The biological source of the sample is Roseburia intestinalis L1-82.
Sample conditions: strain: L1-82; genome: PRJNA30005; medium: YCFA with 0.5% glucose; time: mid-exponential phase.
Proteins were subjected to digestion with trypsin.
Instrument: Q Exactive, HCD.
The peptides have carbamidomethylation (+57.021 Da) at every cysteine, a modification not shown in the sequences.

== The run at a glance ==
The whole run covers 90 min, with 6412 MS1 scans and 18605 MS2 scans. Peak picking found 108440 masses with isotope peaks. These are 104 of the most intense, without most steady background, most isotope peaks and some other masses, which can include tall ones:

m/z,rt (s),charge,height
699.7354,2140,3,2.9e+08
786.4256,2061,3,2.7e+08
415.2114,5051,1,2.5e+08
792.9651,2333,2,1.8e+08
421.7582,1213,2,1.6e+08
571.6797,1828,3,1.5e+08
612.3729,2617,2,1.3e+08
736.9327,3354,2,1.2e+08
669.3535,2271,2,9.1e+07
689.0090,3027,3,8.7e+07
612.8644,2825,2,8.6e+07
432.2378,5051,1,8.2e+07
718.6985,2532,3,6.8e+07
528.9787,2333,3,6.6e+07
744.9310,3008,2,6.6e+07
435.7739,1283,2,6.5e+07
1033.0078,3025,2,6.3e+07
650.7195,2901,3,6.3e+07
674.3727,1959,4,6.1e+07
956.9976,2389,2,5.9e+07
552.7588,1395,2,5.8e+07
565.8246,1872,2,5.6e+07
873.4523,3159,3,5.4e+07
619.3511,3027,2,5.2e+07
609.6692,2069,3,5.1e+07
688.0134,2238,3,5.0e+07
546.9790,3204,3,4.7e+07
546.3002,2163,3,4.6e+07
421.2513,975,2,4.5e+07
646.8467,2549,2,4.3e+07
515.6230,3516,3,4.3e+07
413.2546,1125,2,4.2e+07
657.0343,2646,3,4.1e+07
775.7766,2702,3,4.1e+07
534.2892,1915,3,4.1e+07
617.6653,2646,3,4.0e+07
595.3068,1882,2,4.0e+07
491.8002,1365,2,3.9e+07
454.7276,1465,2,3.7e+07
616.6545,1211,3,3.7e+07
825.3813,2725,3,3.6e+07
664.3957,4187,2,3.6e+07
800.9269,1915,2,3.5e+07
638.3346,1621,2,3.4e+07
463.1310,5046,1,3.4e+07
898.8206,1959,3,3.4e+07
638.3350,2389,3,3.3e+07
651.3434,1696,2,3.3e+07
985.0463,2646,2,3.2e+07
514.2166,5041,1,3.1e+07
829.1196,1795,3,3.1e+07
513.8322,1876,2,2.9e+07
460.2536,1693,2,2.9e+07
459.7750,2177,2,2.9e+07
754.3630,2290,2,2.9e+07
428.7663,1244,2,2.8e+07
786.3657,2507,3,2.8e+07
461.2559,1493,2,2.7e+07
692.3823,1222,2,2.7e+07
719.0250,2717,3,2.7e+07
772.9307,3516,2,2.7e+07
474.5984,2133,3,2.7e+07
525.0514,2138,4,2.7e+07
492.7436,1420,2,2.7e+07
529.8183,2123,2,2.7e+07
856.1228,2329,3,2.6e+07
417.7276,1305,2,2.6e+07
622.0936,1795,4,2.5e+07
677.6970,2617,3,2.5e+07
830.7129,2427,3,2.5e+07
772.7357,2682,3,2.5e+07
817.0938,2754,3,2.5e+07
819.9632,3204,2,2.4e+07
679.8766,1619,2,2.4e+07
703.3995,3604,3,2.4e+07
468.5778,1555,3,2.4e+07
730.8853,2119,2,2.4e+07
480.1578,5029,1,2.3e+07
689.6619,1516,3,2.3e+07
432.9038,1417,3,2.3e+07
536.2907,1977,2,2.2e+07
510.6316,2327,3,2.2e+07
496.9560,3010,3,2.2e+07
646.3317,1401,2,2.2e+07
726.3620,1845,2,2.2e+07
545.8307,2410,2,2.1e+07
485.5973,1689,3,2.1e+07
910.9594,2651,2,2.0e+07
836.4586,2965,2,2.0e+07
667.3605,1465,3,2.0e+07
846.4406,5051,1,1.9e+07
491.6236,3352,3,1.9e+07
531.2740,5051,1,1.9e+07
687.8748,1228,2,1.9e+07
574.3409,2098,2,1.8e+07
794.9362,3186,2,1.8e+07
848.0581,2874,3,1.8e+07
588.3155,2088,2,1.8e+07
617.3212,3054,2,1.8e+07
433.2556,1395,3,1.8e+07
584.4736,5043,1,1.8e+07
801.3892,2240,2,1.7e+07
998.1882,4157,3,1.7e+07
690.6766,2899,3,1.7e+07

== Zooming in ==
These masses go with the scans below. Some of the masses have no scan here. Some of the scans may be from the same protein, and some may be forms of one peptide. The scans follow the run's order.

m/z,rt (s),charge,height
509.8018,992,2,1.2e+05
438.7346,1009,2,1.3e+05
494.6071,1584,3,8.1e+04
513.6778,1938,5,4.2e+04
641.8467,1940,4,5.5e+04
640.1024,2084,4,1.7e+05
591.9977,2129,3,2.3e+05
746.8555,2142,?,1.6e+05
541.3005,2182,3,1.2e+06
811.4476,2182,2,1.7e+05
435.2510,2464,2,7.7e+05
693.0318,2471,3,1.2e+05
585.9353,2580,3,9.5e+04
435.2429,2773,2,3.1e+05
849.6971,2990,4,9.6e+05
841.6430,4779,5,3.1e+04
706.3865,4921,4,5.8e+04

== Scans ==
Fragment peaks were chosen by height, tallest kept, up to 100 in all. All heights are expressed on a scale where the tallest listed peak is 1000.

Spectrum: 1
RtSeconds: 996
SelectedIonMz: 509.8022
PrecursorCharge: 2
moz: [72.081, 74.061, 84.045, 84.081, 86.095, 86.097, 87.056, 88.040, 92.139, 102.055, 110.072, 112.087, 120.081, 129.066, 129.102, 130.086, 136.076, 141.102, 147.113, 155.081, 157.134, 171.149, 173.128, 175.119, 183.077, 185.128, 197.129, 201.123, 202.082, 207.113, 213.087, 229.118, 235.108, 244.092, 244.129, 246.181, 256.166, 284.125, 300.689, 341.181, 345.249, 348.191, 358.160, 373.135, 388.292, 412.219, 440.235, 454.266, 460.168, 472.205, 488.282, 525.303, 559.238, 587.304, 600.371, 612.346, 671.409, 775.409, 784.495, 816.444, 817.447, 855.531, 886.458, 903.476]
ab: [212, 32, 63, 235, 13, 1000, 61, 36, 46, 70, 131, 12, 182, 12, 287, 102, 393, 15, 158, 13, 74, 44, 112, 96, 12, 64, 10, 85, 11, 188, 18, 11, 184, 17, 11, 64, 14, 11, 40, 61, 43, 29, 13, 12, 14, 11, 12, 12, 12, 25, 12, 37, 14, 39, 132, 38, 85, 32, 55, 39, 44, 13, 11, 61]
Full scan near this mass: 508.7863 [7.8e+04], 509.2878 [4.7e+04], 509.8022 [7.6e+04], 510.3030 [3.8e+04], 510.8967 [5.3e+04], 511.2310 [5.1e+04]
Fragment assignments: y1 +K at 147.113, y3 +KI at 388.292, y5 +PD at 600.371, y5^2 at 300.689, y6 +A at 671.409, y7 +I at 784.495, y8 +A at 855.531, b2 +YA at 235.108, b3 +I at 348.191, y1-H2O at 129.102, y1-NH3 at 130.086, a2 at 207.113, int. AI-CO at 157.134, int. AI at 185.128, int. PD at 213.087, int. DK at 244.129, int. AIA at 256.166, int. APD at 284.125, int. PDK at 341.181, int. APDK at 412.219, int. PDKI at 454.266, imm. K-NH3 at 84.081, imm. L/I at 86.097, imm. D at 88.040, imm. Y at 136.076
Matches:
#1 YAIAPDKIK: almost certain

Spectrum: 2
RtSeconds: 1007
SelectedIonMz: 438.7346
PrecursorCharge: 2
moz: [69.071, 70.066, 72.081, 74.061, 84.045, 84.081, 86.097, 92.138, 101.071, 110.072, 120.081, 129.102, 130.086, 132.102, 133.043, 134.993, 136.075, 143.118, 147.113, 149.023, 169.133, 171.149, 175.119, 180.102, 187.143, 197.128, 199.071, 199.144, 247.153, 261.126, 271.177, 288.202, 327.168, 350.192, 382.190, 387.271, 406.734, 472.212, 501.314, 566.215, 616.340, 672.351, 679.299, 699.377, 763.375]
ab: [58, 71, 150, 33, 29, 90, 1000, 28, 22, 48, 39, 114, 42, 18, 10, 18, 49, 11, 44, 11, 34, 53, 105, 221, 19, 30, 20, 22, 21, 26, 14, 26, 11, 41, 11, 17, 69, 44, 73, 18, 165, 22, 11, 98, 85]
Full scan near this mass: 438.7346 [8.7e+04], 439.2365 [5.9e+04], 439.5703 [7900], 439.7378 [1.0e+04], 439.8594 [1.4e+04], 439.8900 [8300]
Fragment assignments: y1 +R at 175.119, y2 +L at 288.202, y3 +V at 387.271, y4 +N at 501.314, y5 +D at 616.340, y6 +M(+15.99) at 763.375, y6^2 at 382.190, b2 +IM(+15.99) at 261.126, y2-NH3 at 271.177, y6-CH4SO at 699.377, y6-CH4SO^2 at 350.192, b2-CH4SO at 197.128, prec-CH4SO^2 at 406.734, imm. V at 72.081, imm. L/I at 86.097
Matches:
#1 IM(+15.99)DNVLR: almost certain

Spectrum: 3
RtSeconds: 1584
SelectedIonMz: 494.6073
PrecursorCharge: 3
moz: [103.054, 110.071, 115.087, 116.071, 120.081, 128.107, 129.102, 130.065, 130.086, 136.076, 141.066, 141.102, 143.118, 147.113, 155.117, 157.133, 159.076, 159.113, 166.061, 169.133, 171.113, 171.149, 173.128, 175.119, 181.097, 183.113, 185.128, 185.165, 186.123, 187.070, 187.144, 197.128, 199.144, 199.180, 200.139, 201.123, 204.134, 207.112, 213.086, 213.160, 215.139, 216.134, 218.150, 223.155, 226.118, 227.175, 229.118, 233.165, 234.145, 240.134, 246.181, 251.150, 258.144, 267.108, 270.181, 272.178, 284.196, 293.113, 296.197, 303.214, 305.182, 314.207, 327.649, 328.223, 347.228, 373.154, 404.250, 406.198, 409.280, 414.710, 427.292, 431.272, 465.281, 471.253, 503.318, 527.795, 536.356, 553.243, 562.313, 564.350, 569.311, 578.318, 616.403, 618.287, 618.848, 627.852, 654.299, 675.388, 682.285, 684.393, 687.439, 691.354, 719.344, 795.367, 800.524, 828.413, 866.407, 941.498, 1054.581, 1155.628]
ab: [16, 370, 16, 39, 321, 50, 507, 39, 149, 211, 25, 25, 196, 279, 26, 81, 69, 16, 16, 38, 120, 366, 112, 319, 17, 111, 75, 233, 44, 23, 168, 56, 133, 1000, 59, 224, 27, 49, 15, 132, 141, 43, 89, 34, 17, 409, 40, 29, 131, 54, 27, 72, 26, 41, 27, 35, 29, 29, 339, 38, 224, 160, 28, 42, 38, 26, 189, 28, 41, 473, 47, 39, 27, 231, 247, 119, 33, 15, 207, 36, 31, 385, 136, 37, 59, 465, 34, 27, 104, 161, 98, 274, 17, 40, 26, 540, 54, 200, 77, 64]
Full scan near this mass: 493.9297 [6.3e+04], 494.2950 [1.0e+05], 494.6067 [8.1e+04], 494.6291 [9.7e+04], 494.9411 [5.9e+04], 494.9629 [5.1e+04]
Fragment assignments: y1 +K at 147.113, y2 +A at 218.150, y3 +S at 305.182, y4 +V at 404.250, y5 +V at 503.318, y6 +L at 616.403, y7 +A at 687.439, y8 +L at 800.524, b4 at 553.243, b5 +E at 682.285, b6 +L at 795.367, b7 +A at 866.407, y1-H2O at 129.102, y1-NH3 at 130.086, y2-H2O at 200.139, y2-NH3 at 201.123, b3-NH3 at 373.154, b5-CH4SO at 618.287, imm. Y at 136.076
Matches:
#1 M(+15.99)NKYELALVVSAK: almost certain
Probably co-isolated: ILVTLLHEMQKR/3 at m/z 494.30, with y1 at 175.119, b2 at 227.175, y2 at 303.214, b4 at 427.292, y3 at 431.272, y4 at 562.313, y5 at 691.354, y6 at 828.413, y7 at 941.498, y8 at 1054.581, y9 at 1155.628

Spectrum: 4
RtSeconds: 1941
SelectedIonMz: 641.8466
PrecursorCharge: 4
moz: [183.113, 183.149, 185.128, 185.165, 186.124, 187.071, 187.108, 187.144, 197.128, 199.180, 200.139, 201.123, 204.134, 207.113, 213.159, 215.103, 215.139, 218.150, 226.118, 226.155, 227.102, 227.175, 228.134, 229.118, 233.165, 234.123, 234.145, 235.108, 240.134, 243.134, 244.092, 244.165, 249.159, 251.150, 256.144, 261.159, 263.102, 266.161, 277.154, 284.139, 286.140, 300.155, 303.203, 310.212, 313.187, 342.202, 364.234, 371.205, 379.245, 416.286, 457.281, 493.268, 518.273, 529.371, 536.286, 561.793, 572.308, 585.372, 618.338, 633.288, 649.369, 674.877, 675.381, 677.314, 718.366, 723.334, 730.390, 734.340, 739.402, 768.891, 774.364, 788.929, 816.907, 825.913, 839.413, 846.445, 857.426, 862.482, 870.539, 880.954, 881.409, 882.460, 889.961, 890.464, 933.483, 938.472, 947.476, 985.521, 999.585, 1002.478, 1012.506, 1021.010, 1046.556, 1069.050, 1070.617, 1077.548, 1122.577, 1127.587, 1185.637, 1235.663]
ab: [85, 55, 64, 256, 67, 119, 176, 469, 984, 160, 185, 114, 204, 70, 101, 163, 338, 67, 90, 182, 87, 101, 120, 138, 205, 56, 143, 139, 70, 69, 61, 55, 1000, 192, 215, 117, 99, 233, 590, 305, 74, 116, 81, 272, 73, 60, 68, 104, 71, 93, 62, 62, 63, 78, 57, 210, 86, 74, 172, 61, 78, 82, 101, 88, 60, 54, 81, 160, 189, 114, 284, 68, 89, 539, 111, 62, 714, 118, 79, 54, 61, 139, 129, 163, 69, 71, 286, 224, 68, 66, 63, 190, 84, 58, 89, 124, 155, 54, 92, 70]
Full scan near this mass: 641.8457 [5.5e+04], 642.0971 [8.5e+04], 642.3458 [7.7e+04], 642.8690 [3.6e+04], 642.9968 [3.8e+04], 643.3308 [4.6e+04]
Fragment assignments: y2 +SK at 234.145, y3 +H at 371.205, y4 +F at 518.273, y7 +PQN at 857.426, y8 +K at 985.521, y8^2 at 493.268, y9 +H at 1122.577, y9^2 at 561.793, y10 +L at 1235.663, y10^2 at 618.338, y11^2 +I at 674.877, y12^2 +E at 739.402, y13^2 +V at 788.929, y14^2 +D at 846.445, y15^2 +S at 889.961, y16^2 +D at 947.476, y17^2 +F at 1021.010, y18^2 +I at 1077.548, b2 +LT at 215.139, y7-H2O at 839.413, y12-H2O^2 at 730.390, y15-H2O^2 at 880.954, y16-H2O^2 at 938.472, y17-NH3^2 at 1012.506, b2-H2O at 197.128, a2 at 187.144, int. PVI at 310.212, int. VEI at 342.202, int. ILH at 364.234, int. LHK at 379.245, int. PVIF at 457.281, int. PVIFD at 572.308, y11^2 iso1 at 675.381, y15^2 iso1 at 890.464
Matches:
#1 LTPVIFDSDVEILHKPQNFHSK: almost certain

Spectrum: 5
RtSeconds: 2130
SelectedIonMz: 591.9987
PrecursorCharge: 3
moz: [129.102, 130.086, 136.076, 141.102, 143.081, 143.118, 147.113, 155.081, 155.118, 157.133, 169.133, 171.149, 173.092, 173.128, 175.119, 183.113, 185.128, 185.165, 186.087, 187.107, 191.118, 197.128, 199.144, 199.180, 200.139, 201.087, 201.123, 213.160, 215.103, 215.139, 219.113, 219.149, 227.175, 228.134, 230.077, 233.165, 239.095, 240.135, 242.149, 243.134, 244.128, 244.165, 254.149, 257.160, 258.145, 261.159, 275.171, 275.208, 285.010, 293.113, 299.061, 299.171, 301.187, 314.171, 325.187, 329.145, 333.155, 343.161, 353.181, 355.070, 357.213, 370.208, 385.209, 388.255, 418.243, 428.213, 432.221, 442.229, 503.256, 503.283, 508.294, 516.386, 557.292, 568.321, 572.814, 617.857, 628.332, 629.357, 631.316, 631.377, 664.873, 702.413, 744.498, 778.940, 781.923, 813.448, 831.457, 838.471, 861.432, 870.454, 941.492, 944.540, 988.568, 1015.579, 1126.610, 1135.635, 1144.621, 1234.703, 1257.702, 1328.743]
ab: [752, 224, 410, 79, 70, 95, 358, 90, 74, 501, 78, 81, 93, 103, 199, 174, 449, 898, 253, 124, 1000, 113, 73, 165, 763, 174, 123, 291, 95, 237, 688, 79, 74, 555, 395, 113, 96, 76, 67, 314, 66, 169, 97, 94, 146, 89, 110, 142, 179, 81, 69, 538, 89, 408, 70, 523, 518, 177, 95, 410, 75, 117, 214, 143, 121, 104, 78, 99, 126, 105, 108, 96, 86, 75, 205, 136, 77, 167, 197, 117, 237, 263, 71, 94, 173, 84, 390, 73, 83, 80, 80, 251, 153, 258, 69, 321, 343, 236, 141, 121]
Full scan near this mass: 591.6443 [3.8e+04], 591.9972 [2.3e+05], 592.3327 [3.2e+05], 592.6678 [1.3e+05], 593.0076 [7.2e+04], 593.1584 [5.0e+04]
Fragment assignments: y1 +K at 147.113, y2 +Q at 275.171, y3 +I at 388.255, y4 +D at 503.283, y5 +K at 631.377, y6 +A at 702.413, y7 +E at 831.457, y8 +I at 944.540, y9 +A at 1015.579, y9^2 at 508.294, y10 +E at 1144.621, y10^2 at 572.814, y11 +I at 1257.702, y11^2 at 629.357, y12 +A at 1328.743, y12^2 at 664.873, b2 +FA at 219.113, b3 +N at 333.155, y1-H2O at 129.102, y1-NH3 at 130.086, y2-H2O at 257.160, y2-NH3 at 258.145, y7-H2O at 813.448, y10-H2O at 1126.610, a2 at 191.118, int. ANI at 299.171, int. AIE at 314.171, int. KDI at 357.213, int. ANIA at 370.208, int. AIEA at 385.209
Matches:
#1 FANIAIEAIEAKDIQK: almost certain

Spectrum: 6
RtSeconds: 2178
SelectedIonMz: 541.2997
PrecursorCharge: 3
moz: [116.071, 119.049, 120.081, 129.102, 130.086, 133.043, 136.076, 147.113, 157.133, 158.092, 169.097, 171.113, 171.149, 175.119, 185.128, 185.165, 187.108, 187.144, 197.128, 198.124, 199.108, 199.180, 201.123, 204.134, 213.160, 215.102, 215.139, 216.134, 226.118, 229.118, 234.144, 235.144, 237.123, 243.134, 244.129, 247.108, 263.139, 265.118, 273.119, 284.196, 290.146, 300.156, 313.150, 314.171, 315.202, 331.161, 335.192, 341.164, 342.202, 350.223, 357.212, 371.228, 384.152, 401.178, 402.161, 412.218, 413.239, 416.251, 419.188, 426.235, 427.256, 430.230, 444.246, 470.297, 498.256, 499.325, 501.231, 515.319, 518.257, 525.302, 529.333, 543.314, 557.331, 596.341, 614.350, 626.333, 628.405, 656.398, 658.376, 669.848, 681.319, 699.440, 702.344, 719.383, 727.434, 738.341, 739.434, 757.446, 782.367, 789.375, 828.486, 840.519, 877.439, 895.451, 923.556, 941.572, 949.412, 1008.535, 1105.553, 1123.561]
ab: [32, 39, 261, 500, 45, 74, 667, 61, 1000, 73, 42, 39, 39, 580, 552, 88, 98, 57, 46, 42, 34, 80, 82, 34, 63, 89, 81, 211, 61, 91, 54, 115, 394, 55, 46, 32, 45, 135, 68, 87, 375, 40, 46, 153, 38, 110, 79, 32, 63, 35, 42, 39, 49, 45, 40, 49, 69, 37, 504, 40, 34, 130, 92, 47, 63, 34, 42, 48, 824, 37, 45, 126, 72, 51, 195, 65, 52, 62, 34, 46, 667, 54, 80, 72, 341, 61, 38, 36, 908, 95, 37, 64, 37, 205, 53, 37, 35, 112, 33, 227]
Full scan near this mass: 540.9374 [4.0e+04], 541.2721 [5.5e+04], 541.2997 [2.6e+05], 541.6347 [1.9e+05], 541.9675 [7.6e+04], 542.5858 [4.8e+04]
Fragment assignments: y1 +R at 175.119, y2 +D at 290.146, y3 +E at 419.188, y4 +V at 518.257, y5 +Y at 681.319, y5^2 at 341.164, y6 +T at 782.367, y7 +I at 895.451, y8 +L at 1008.535, y9 +D at 1123.561, y10^2 +K at 626.333, y11^2 +S at 669.848, y12^2 +V at 719.383, b2 +AL at 185.128, b3 +V at 284.196, b4 +S at 371.228, b5 +K at 499.325, b6 +D at 614.350, b7 +L at 727.434, b8 +I at 840.519, b9 +T at 941.572, y1-NH3 at 158.092, y2-NH3 at 273.119, y3-H2O at 401.178, y3-NH3 at 402.161, y4-NH3 at 501.231, y7-H2O at 877.439, y9-H2O at 1105.553, b6-H2O at 596.341, b9-H2O at 923.556, a2 at 157.133, a7 at 699.440, int. VS-H2O at 169.097, int. LV-CO at 185.165, int. VS at 187.108, int. IT-CO at 187.144, int. IT-H2O at 197.128, int. SK-H2O at 198.124, int. DL-CO at 201.123, int. LV at 213.160, int. IT at 215.139, int. SK at 216.134, int. DL at 229.118, int. YV-CO at 235.144, int. TY-CO at 237.123, int. KD at 244.129, int. TY-H2O at 247.108, int. YV at 263.139, int. TY at 265.118, int. SKD-H2O at 313.150, int. VSK at 315.202, int. SKD at 331.161, int. DLI at 342.202, int. KDL at 357.212, int. VSKD at 430.230, int. SKDL at 444.246, int. KDLI at 470.297, imm. Y at 136.076
Matches:
#1 ALVSKDLITYVEDR: almost certain

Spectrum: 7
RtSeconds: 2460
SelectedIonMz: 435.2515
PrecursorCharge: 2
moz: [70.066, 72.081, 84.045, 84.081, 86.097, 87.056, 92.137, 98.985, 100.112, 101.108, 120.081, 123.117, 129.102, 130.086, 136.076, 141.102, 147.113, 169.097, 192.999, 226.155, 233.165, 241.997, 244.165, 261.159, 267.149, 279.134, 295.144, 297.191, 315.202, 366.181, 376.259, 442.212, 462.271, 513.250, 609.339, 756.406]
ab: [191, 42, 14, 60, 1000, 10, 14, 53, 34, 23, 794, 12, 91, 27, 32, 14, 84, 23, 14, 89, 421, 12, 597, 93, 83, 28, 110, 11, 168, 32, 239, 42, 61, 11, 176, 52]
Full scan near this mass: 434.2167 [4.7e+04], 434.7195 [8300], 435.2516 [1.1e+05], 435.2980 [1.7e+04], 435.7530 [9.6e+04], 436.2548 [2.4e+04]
Fragment assignments: y1 +K at 147.113, y2 +P at 244.165, y3 +A at 315.202, y4 +F at 462.271, y5 +F at 609.339, y6 +F at 756.406, b2 +LF at 261.159, y1-H2O at 129.102, y1-NH3 at 130.086, y2-H2O at 226.155, y3-H2O at 297.191, a2 at 233.165, int. AP-CO at 141.102, int. AP at 169.097, int. FF-CO at 267.149, int. FF at 295.144, int. FFA at 366.181, int. FFF at 442.212, int. FFFA at 513.250, imm. P at 70.066, imm. K-NH3 at 84.081, imm. L/I at 86.097, imm. K at 101.108, imm. F at 120.081
Matches:
#1 LFFFAPK: almost certain

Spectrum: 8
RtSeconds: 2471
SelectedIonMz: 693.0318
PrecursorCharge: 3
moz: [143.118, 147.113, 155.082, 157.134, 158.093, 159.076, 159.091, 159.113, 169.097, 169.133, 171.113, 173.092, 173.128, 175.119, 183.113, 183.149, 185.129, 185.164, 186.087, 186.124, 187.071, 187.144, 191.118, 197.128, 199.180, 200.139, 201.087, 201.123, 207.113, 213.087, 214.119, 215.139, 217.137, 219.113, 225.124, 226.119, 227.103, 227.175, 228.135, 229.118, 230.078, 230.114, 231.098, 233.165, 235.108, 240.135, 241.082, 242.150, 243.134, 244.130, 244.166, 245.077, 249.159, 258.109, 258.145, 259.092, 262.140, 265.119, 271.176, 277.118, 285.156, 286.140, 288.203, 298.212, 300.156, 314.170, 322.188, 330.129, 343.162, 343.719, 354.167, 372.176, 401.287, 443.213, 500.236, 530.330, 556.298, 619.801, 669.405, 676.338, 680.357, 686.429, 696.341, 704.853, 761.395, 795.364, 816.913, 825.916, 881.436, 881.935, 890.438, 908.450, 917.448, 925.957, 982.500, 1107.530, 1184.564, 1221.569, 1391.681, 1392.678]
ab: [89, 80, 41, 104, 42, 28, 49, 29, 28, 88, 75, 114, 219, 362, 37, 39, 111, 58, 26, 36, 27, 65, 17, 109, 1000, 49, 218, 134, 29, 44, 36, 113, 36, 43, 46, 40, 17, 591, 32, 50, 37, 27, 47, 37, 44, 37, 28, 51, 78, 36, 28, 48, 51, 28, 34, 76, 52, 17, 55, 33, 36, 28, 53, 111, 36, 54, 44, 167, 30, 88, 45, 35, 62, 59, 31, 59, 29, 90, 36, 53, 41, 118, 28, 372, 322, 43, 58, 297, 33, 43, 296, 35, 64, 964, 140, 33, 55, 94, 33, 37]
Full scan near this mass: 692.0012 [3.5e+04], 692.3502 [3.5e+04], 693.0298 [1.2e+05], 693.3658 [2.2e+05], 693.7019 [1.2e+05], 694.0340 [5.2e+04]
Fragment assignments: y1 +R at 175.119, y2 +L at 288.203, y3 +I at 401.287, y4 +E at 530.330, y5 +R at 686.429, y5^2 at 343.719, y9^2 at 619.801, y10^2 +I at 676.338, y11^2 +G at 704.853, y12^2 +L at 761.395, y13^2 +E at 825.916, y14^2 +E at 890.438, y15^2 +A at 925.957, y16^2 +L at 982.500, b2 +LL at 227.175, b3 +A at 298.212, b5 +EE at 556.298, y1-NH3 at 158.093, y2-NH3 at 271.176, y5-NH3 at 669.405, y8-NH3 at 1107.530, y9-NH3 at 1221.569, y11-NH3 at 1391.681, y11-NH3^2 at 696.341, y13-H2O^2 at 816.913, y14-H2O^2 at 881.436, y15-NH3^2 at 917.448, a2 at 199.180, int. LG-CO at 143.118, int. LA-CO at 157.134, int. LG at 171.113, int. AE-CO at 173.092, int. LA at 185.129, int. IN-CO at 200.139, int. AE at 201.087, int. EL-CO at 215.139, int. EL-H2O at 225.124, int. IN at 228.135, int. EE-CO at 231.098, int. EE-H2O at 241.082, int. EL at 243.134, int. EE at 259.092, int. GIN at 285.156, int. ELG at 300.156, int. LAE at 314.170, int. AEE at 330.129, int. EEL-H2O at 354.167, int. EEL at 372.176, int. LAEE at 443.213, y14-H2O^2 iso1 at 881.935, y11-NH3 iso1 at 1392.678
Matches:
#1 LLAEELGINCYDREILR: almost certain

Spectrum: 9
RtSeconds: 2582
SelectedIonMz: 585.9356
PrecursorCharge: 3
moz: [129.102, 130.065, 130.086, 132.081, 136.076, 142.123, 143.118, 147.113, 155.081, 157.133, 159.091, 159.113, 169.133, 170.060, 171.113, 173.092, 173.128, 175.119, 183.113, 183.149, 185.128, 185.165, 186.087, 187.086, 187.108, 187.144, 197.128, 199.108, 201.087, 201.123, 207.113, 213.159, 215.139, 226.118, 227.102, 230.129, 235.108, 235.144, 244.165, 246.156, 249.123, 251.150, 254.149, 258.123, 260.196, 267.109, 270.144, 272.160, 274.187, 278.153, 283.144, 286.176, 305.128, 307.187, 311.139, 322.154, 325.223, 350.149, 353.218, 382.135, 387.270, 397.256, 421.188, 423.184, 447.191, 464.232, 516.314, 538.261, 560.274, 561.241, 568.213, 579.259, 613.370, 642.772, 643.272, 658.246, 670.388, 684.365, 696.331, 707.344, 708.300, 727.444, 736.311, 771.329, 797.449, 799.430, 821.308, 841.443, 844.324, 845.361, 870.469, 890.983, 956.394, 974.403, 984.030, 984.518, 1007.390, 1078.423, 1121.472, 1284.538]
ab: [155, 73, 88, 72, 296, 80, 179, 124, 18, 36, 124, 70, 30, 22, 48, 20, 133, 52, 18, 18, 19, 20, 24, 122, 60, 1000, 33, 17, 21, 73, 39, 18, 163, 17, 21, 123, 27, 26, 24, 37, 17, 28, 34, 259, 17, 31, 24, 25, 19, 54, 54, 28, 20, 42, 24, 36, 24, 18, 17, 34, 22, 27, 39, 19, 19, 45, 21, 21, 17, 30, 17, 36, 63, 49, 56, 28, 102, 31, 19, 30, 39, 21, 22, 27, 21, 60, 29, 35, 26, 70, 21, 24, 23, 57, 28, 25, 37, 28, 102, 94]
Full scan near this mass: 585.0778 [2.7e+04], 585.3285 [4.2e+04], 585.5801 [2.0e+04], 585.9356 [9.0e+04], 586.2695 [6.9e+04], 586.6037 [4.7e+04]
Fragment assignments: y1 +K at 147.113, y2 +M at 278.153, y3 +W at 464.232, y4 +D at 579.259, y5 +E at 708.300, y6 +H at 845.361, y6^2 at 423.184, y7 +E at 974.403, y8 +F at 1121.472, y8^2 at 561.241, y9 +Y at 1284.538, y9^2 at 642.772, y11^2 +AW at 771.329, b2 +TI at 215.139, b3 +A at 286.176, y1-H2O at 129.102, y1-NH3 at 130.086, y7-H2O at 956.394, b2-H2O at 197.128, a2 at 187.144, int. IA-CO at 157.133, int. IA at 185.128, int. AW-CO at 230.129, int. AW at 258.123, int. EH at 267.109, int. YF-CO at 283.144, int. YF at 311.139, int. WY-CO at 322.154, int. WY at 350.149, int. HED at 382.135, int. AWY at 421.188, int. HEDW at 568.213, imm. Y at 136.076, imm. W at 159.091, y9^2 iso1 at 643.272
Matches:
#1 TIAWYFEHEDWMK: almost certain

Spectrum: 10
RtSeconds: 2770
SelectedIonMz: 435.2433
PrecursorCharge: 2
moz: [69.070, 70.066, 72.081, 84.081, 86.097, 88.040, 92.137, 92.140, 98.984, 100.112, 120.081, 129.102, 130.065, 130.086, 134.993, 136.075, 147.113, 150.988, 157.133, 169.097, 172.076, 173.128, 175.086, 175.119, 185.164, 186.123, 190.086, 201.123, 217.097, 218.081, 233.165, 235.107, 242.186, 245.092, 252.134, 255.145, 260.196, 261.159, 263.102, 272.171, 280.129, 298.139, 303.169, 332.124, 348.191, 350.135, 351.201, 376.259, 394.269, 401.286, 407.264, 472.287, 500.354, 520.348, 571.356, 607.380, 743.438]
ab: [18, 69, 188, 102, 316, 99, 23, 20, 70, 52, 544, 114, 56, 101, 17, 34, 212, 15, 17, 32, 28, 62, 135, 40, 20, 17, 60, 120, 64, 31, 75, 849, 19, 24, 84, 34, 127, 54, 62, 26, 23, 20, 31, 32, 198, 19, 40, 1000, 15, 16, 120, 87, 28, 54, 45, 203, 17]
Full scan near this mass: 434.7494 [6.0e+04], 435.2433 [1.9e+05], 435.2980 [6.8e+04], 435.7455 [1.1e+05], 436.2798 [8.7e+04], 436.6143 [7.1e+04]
Fragment assignments: y1 +K at 147.113, y2 +I at 260.196, y3 +F at 407.264, y4 +I at 520.348, y5 +S at 607.380, b2 +DF at 263.102, b3 +S at 350.135, y1-H2O at 129.102, y1-NH3 at 130.086, y2-H2O at 242.186, b2-H2O at 245.092, b3-H2O at 332.124, a1 at 88.040, a2 at 235.107, int. SI-CO at 173.128, int. SI at 201.123, int. IF-CO at 233.165, int. IF at 261.159, int. FSI at 348.191, imm. K-NH3 at 84.081, imm. L/I at 86.097, imm. F at 120.081
Matches:
#1 DFSIFIK: almost certain

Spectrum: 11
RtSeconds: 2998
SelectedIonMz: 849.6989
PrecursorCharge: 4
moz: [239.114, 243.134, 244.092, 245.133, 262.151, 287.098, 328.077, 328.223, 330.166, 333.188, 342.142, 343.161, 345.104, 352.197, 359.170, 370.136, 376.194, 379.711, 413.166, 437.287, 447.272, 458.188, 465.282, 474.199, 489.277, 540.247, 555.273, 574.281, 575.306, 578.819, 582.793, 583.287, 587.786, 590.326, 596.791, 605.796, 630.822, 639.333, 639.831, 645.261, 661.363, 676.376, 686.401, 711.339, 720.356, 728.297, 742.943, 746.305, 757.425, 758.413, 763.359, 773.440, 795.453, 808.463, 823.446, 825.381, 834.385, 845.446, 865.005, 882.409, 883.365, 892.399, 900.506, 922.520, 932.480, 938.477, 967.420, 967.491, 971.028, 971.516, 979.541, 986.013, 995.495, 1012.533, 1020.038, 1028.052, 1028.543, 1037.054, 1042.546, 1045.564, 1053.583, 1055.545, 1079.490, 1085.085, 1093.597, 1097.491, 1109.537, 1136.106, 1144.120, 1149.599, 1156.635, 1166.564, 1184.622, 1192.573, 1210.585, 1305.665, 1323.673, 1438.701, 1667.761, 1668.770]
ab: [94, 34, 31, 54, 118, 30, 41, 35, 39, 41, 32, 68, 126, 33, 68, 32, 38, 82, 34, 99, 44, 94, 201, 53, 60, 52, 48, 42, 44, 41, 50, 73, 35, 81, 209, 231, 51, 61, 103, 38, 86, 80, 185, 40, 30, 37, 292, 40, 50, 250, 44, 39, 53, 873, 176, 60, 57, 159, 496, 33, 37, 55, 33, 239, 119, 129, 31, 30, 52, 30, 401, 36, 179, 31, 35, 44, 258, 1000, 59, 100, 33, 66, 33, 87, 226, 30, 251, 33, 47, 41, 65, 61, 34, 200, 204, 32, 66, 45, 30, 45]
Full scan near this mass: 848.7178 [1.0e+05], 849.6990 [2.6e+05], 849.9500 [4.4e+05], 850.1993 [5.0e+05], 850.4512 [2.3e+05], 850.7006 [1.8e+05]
Fragment assignments: -
Matches: not identified

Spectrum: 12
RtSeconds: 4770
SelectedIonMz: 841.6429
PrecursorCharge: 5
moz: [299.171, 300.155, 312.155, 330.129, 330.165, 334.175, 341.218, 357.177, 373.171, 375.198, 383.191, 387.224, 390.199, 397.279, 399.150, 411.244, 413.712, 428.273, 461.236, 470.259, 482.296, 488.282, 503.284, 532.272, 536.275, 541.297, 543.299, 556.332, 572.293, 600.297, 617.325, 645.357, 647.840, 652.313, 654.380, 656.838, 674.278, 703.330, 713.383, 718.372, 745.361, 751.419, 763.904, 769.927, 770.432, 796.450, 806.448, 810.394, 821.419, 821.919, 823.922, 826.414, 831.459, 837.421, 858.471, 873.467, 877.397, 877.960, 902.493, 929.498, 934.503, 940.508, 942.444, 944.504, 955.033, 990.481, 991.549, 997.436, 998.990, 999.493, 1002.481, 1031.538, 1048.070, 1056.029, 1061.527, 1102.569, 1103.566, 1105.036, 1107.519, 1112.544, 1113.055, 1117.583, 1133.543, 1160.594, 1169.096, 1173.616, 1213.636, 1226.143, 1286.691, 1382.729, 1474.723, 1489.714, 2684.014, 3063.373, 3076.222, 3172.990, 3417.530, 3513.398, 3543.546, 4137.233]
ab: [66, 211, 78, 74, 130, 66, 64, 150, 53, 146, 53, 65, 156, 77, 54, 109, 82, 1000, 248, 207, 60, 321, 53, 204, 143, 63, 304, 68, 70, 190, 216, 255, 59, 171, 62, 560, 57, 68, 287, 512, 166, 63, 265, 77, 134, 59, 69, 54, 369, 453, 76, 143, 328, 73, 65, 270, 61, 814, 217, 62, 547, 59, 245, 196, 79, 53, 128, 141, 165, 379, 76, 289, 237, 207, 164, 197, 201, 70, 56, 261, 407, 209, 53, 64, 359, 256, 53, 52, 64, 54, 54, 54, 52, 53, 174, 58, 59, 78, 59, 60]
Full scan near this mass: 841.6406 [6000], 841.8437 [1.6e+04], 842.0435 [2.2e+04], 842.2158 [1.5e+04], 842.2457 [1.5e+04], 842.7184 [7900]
Fragment assignments: y3 +PRR at 428.273, y4 +D at 543.299, y7 +PAD at 826.414, y7^2 at 413.712, y8^2 +L at 470.259, y10^2 +EM at 600.297, y11^2 +L at 656.838, y12^2 +L at 713.383, y13^2 +T at 763.904, y14^2 +D at 821.419, y15^2 +I at 877.960, y16^2 +I at 934.503, y18^2 +NI at 1048.070, b3 +LGE at 300.155, b17^2 at 942.444, b18^2 +I at 998.990, b20^2 +IN at 1112.544, b21^2 +I at 1169.096, y3-NH3 at 411.244, y11-H2O^2 at 647.840, b4-H2O at 383.191, b18-NH3^2 at 990.481, b21-NH3^2 at 1160.594, int. IDT-H2O at 312.155, int. IDT at 330.165, int. IIN at 341.218, int. NIE at 357.177, int. PADD at 399.150, y14^2 iso1 at 821.919, b18^2 iso1 at 999.493, b20^2 iso1 at 1113.055
Matches:
#1 LGETYNVGGHNEKQNIEIINIIIDTLLEMLPADDPRR: highly likely

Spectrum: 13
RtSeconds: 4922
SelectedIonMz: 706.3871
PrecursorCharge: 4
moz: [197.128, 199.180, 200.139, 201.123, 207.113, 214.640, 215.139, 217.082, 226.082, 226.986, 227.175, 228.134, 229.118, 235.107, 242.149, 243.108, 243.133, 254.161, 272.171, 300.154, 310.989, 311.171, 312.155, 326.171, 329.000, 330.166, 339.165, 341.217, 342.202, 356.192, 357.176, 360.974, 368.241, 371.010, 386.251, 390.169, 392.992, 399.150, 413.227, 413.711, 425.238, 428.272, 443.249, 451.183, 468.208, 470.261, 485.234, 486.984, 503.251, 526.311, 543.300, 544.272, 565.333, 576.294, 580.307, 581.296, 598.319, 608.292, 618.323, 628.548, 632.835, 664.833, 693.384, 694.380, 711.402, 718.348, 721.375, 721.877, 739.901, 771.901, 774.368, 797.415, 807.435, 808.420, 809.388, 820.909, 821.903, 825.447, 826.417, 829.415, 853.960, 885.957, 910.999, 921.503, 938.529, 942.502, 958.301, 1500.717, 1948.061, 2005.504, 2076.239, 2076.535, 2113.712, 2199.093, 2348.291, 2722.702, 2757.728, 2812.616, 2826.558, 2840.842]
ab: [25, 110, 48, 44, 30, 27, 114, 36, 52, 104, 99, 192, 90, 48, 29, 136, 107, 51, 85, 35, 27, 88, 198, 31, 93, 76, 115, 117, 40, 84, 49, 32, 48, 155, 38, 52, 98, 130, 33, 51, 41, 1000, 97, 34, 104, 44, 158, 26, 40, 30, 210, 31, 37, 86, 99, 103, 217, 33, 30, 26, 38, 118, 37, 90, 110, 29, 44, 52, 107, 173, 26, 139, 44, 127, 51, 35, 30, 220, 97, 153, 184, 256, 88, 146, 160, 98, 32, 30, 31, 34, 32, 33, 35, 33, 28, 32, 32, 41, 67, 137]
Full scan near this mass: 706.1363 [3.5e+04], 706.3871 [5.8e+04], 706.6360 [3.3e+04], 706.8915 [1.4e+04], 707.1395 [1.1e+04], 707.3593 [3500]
Fragment assignments: y3 +PRR at 428.272, y3^2 at 214.640, y4 +D at 543.300, y7 +PAD at 826.417, y7^2 at 413.711, y10^2 +EM(+15.99)L at 608.292, y11^2 +L at 664.833, y12^2 +L at 721.375, y13^2 +T at 771.901, y14^2 +D at 829.415, y15^2 +I at 885.957, y16^2 +I at 942.502, b2 +QN at 243.108, b3 +I at 356.192, b4 +E at 485.234, b5 +I at 598.319, b6 +I at 711.402, b7 +N at 825.447, b8 +I at 938.529, y7-NH3 at 809.388, y10-CH4SO^2 at 576.294, y11-CH4SO^2 at 632.835, y13-CH4SO^2 at 739.901, y14-CH4SO^2 at 797.415, y15-CH4SO^2 at 853.960, b2-NH3 at 226.082, b3-NH3 at 339.165, b4-NH3 at 468.208, b5-H2O at 580.307, b5-NH3 at 581.296, b6-NH3 at 694.380, b7-H2O at 807.435, b7-NH3 at 808.420, b8-NH3 at 921.503, int. TL-H2O at 197.128, int. II-CO at 199.180, int. NI-CO at 200.139, int. ID-CO at 201.123, int. TL at 215.139, int. DT at 217.082, int. II at 227.175, int. NI at 228.134, int. ID at 229.118, int. IE at 243.133, int. PR at 254.161, int. IDT-H2O at 312.155, int. IDT at 330.166, int. IIN at 341.217, int. IID at 342.202, int. NIE at 357.176, int. LEM(+15.99) at 390.169, int. PADD at 399.150, int. IIDT at 443.249, int. NIEI at 470.261, int. LLEM(+15.99) at 503.251, y12^2 iso1 at 721.877
Matches:
#1 QNIEIINIIIDTLLEM(+15.99)LPADDPRR via the M+1 peak: almost certain

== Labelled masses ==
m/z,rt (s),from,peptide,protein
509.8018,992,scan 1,YAIAPDKIK,rfbB
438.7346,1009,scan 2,IM(+15.99)DNVLR,rpsF
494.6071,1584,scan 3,M(+15.99)NKYELALVVSAK,rpsF
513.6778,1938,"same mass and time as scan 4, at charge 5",LTPVIFDSDVEILHKPQNFHSK,SPBc2 prophage-derived glycosyltransferase SunS (A0AAQ2Z5B1)
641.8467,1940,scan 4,LTPVIFDSDVEILHKPQNFHSK,SPBc2 prophage-derived glycosyltransferase SunS (A0AAQ2Z5B1)
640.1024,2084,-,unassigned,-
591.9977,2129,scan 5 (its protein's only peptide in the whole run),FANIAIEAIEAKDIQK,fliS (rests on one peptide)
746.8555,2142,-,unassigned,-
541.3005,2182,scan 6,ALVSKDLITYVEDR,rfbB
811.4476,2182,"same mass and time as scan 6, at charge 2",ALVSKDLITYVEDR,rfbB
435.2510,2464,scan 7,LFFFAPK,Cytidylate kinase (C7G7C3)
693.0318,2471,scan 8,LLAEELGINCYDREILR,Cytidylate kinase (C7G7C3)
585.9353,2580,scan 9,TIAWYFEHEDWMK,rfbB
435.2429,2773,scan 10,DFSIFIK,SPBc2 prophage-derived glycosyltransferase SunS (A0AAQ2Z5B1)
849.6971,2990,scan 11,unassigned,-
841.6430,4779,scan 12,LGETYNVGGHNEKQNIEIINIIIDTLLEMLPADDPRR,rfbB
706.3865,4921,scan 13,QNIEIINIIIDTLLEM(+15.99)LPADDPRR via the M+1 peak,rfbB

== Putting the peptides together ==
- Scans 1, 6, 9, 12 and 13: 5 peptides of dTDP-glucose 4,6-dehydratase (rfbB, C7G9K0). These scans cover residues 260-310, 317-325 and 343-355 of its 373 residues.
- Scans 2 and 3: 2 peptides of Small ribosomal subunit protein bS6 (rpsF, C7G9A9). These scans cover residues 1-13 and 81-87 of its 96 residues.
- Scans 4 and 10: 2 peptides of SPBc2 prophage-derived glycosyltransferase SunS (sunS_1, A0AAQ2Z5B1). These scans cover residues 152-173 and 175-181 of its 356 residues.
- Scans 7 and 8: 2 peptides of Cytidylate kinase (cmk_5, C7G7C3). These scans cover residues 22-38 and 127-133 of its 207 residues.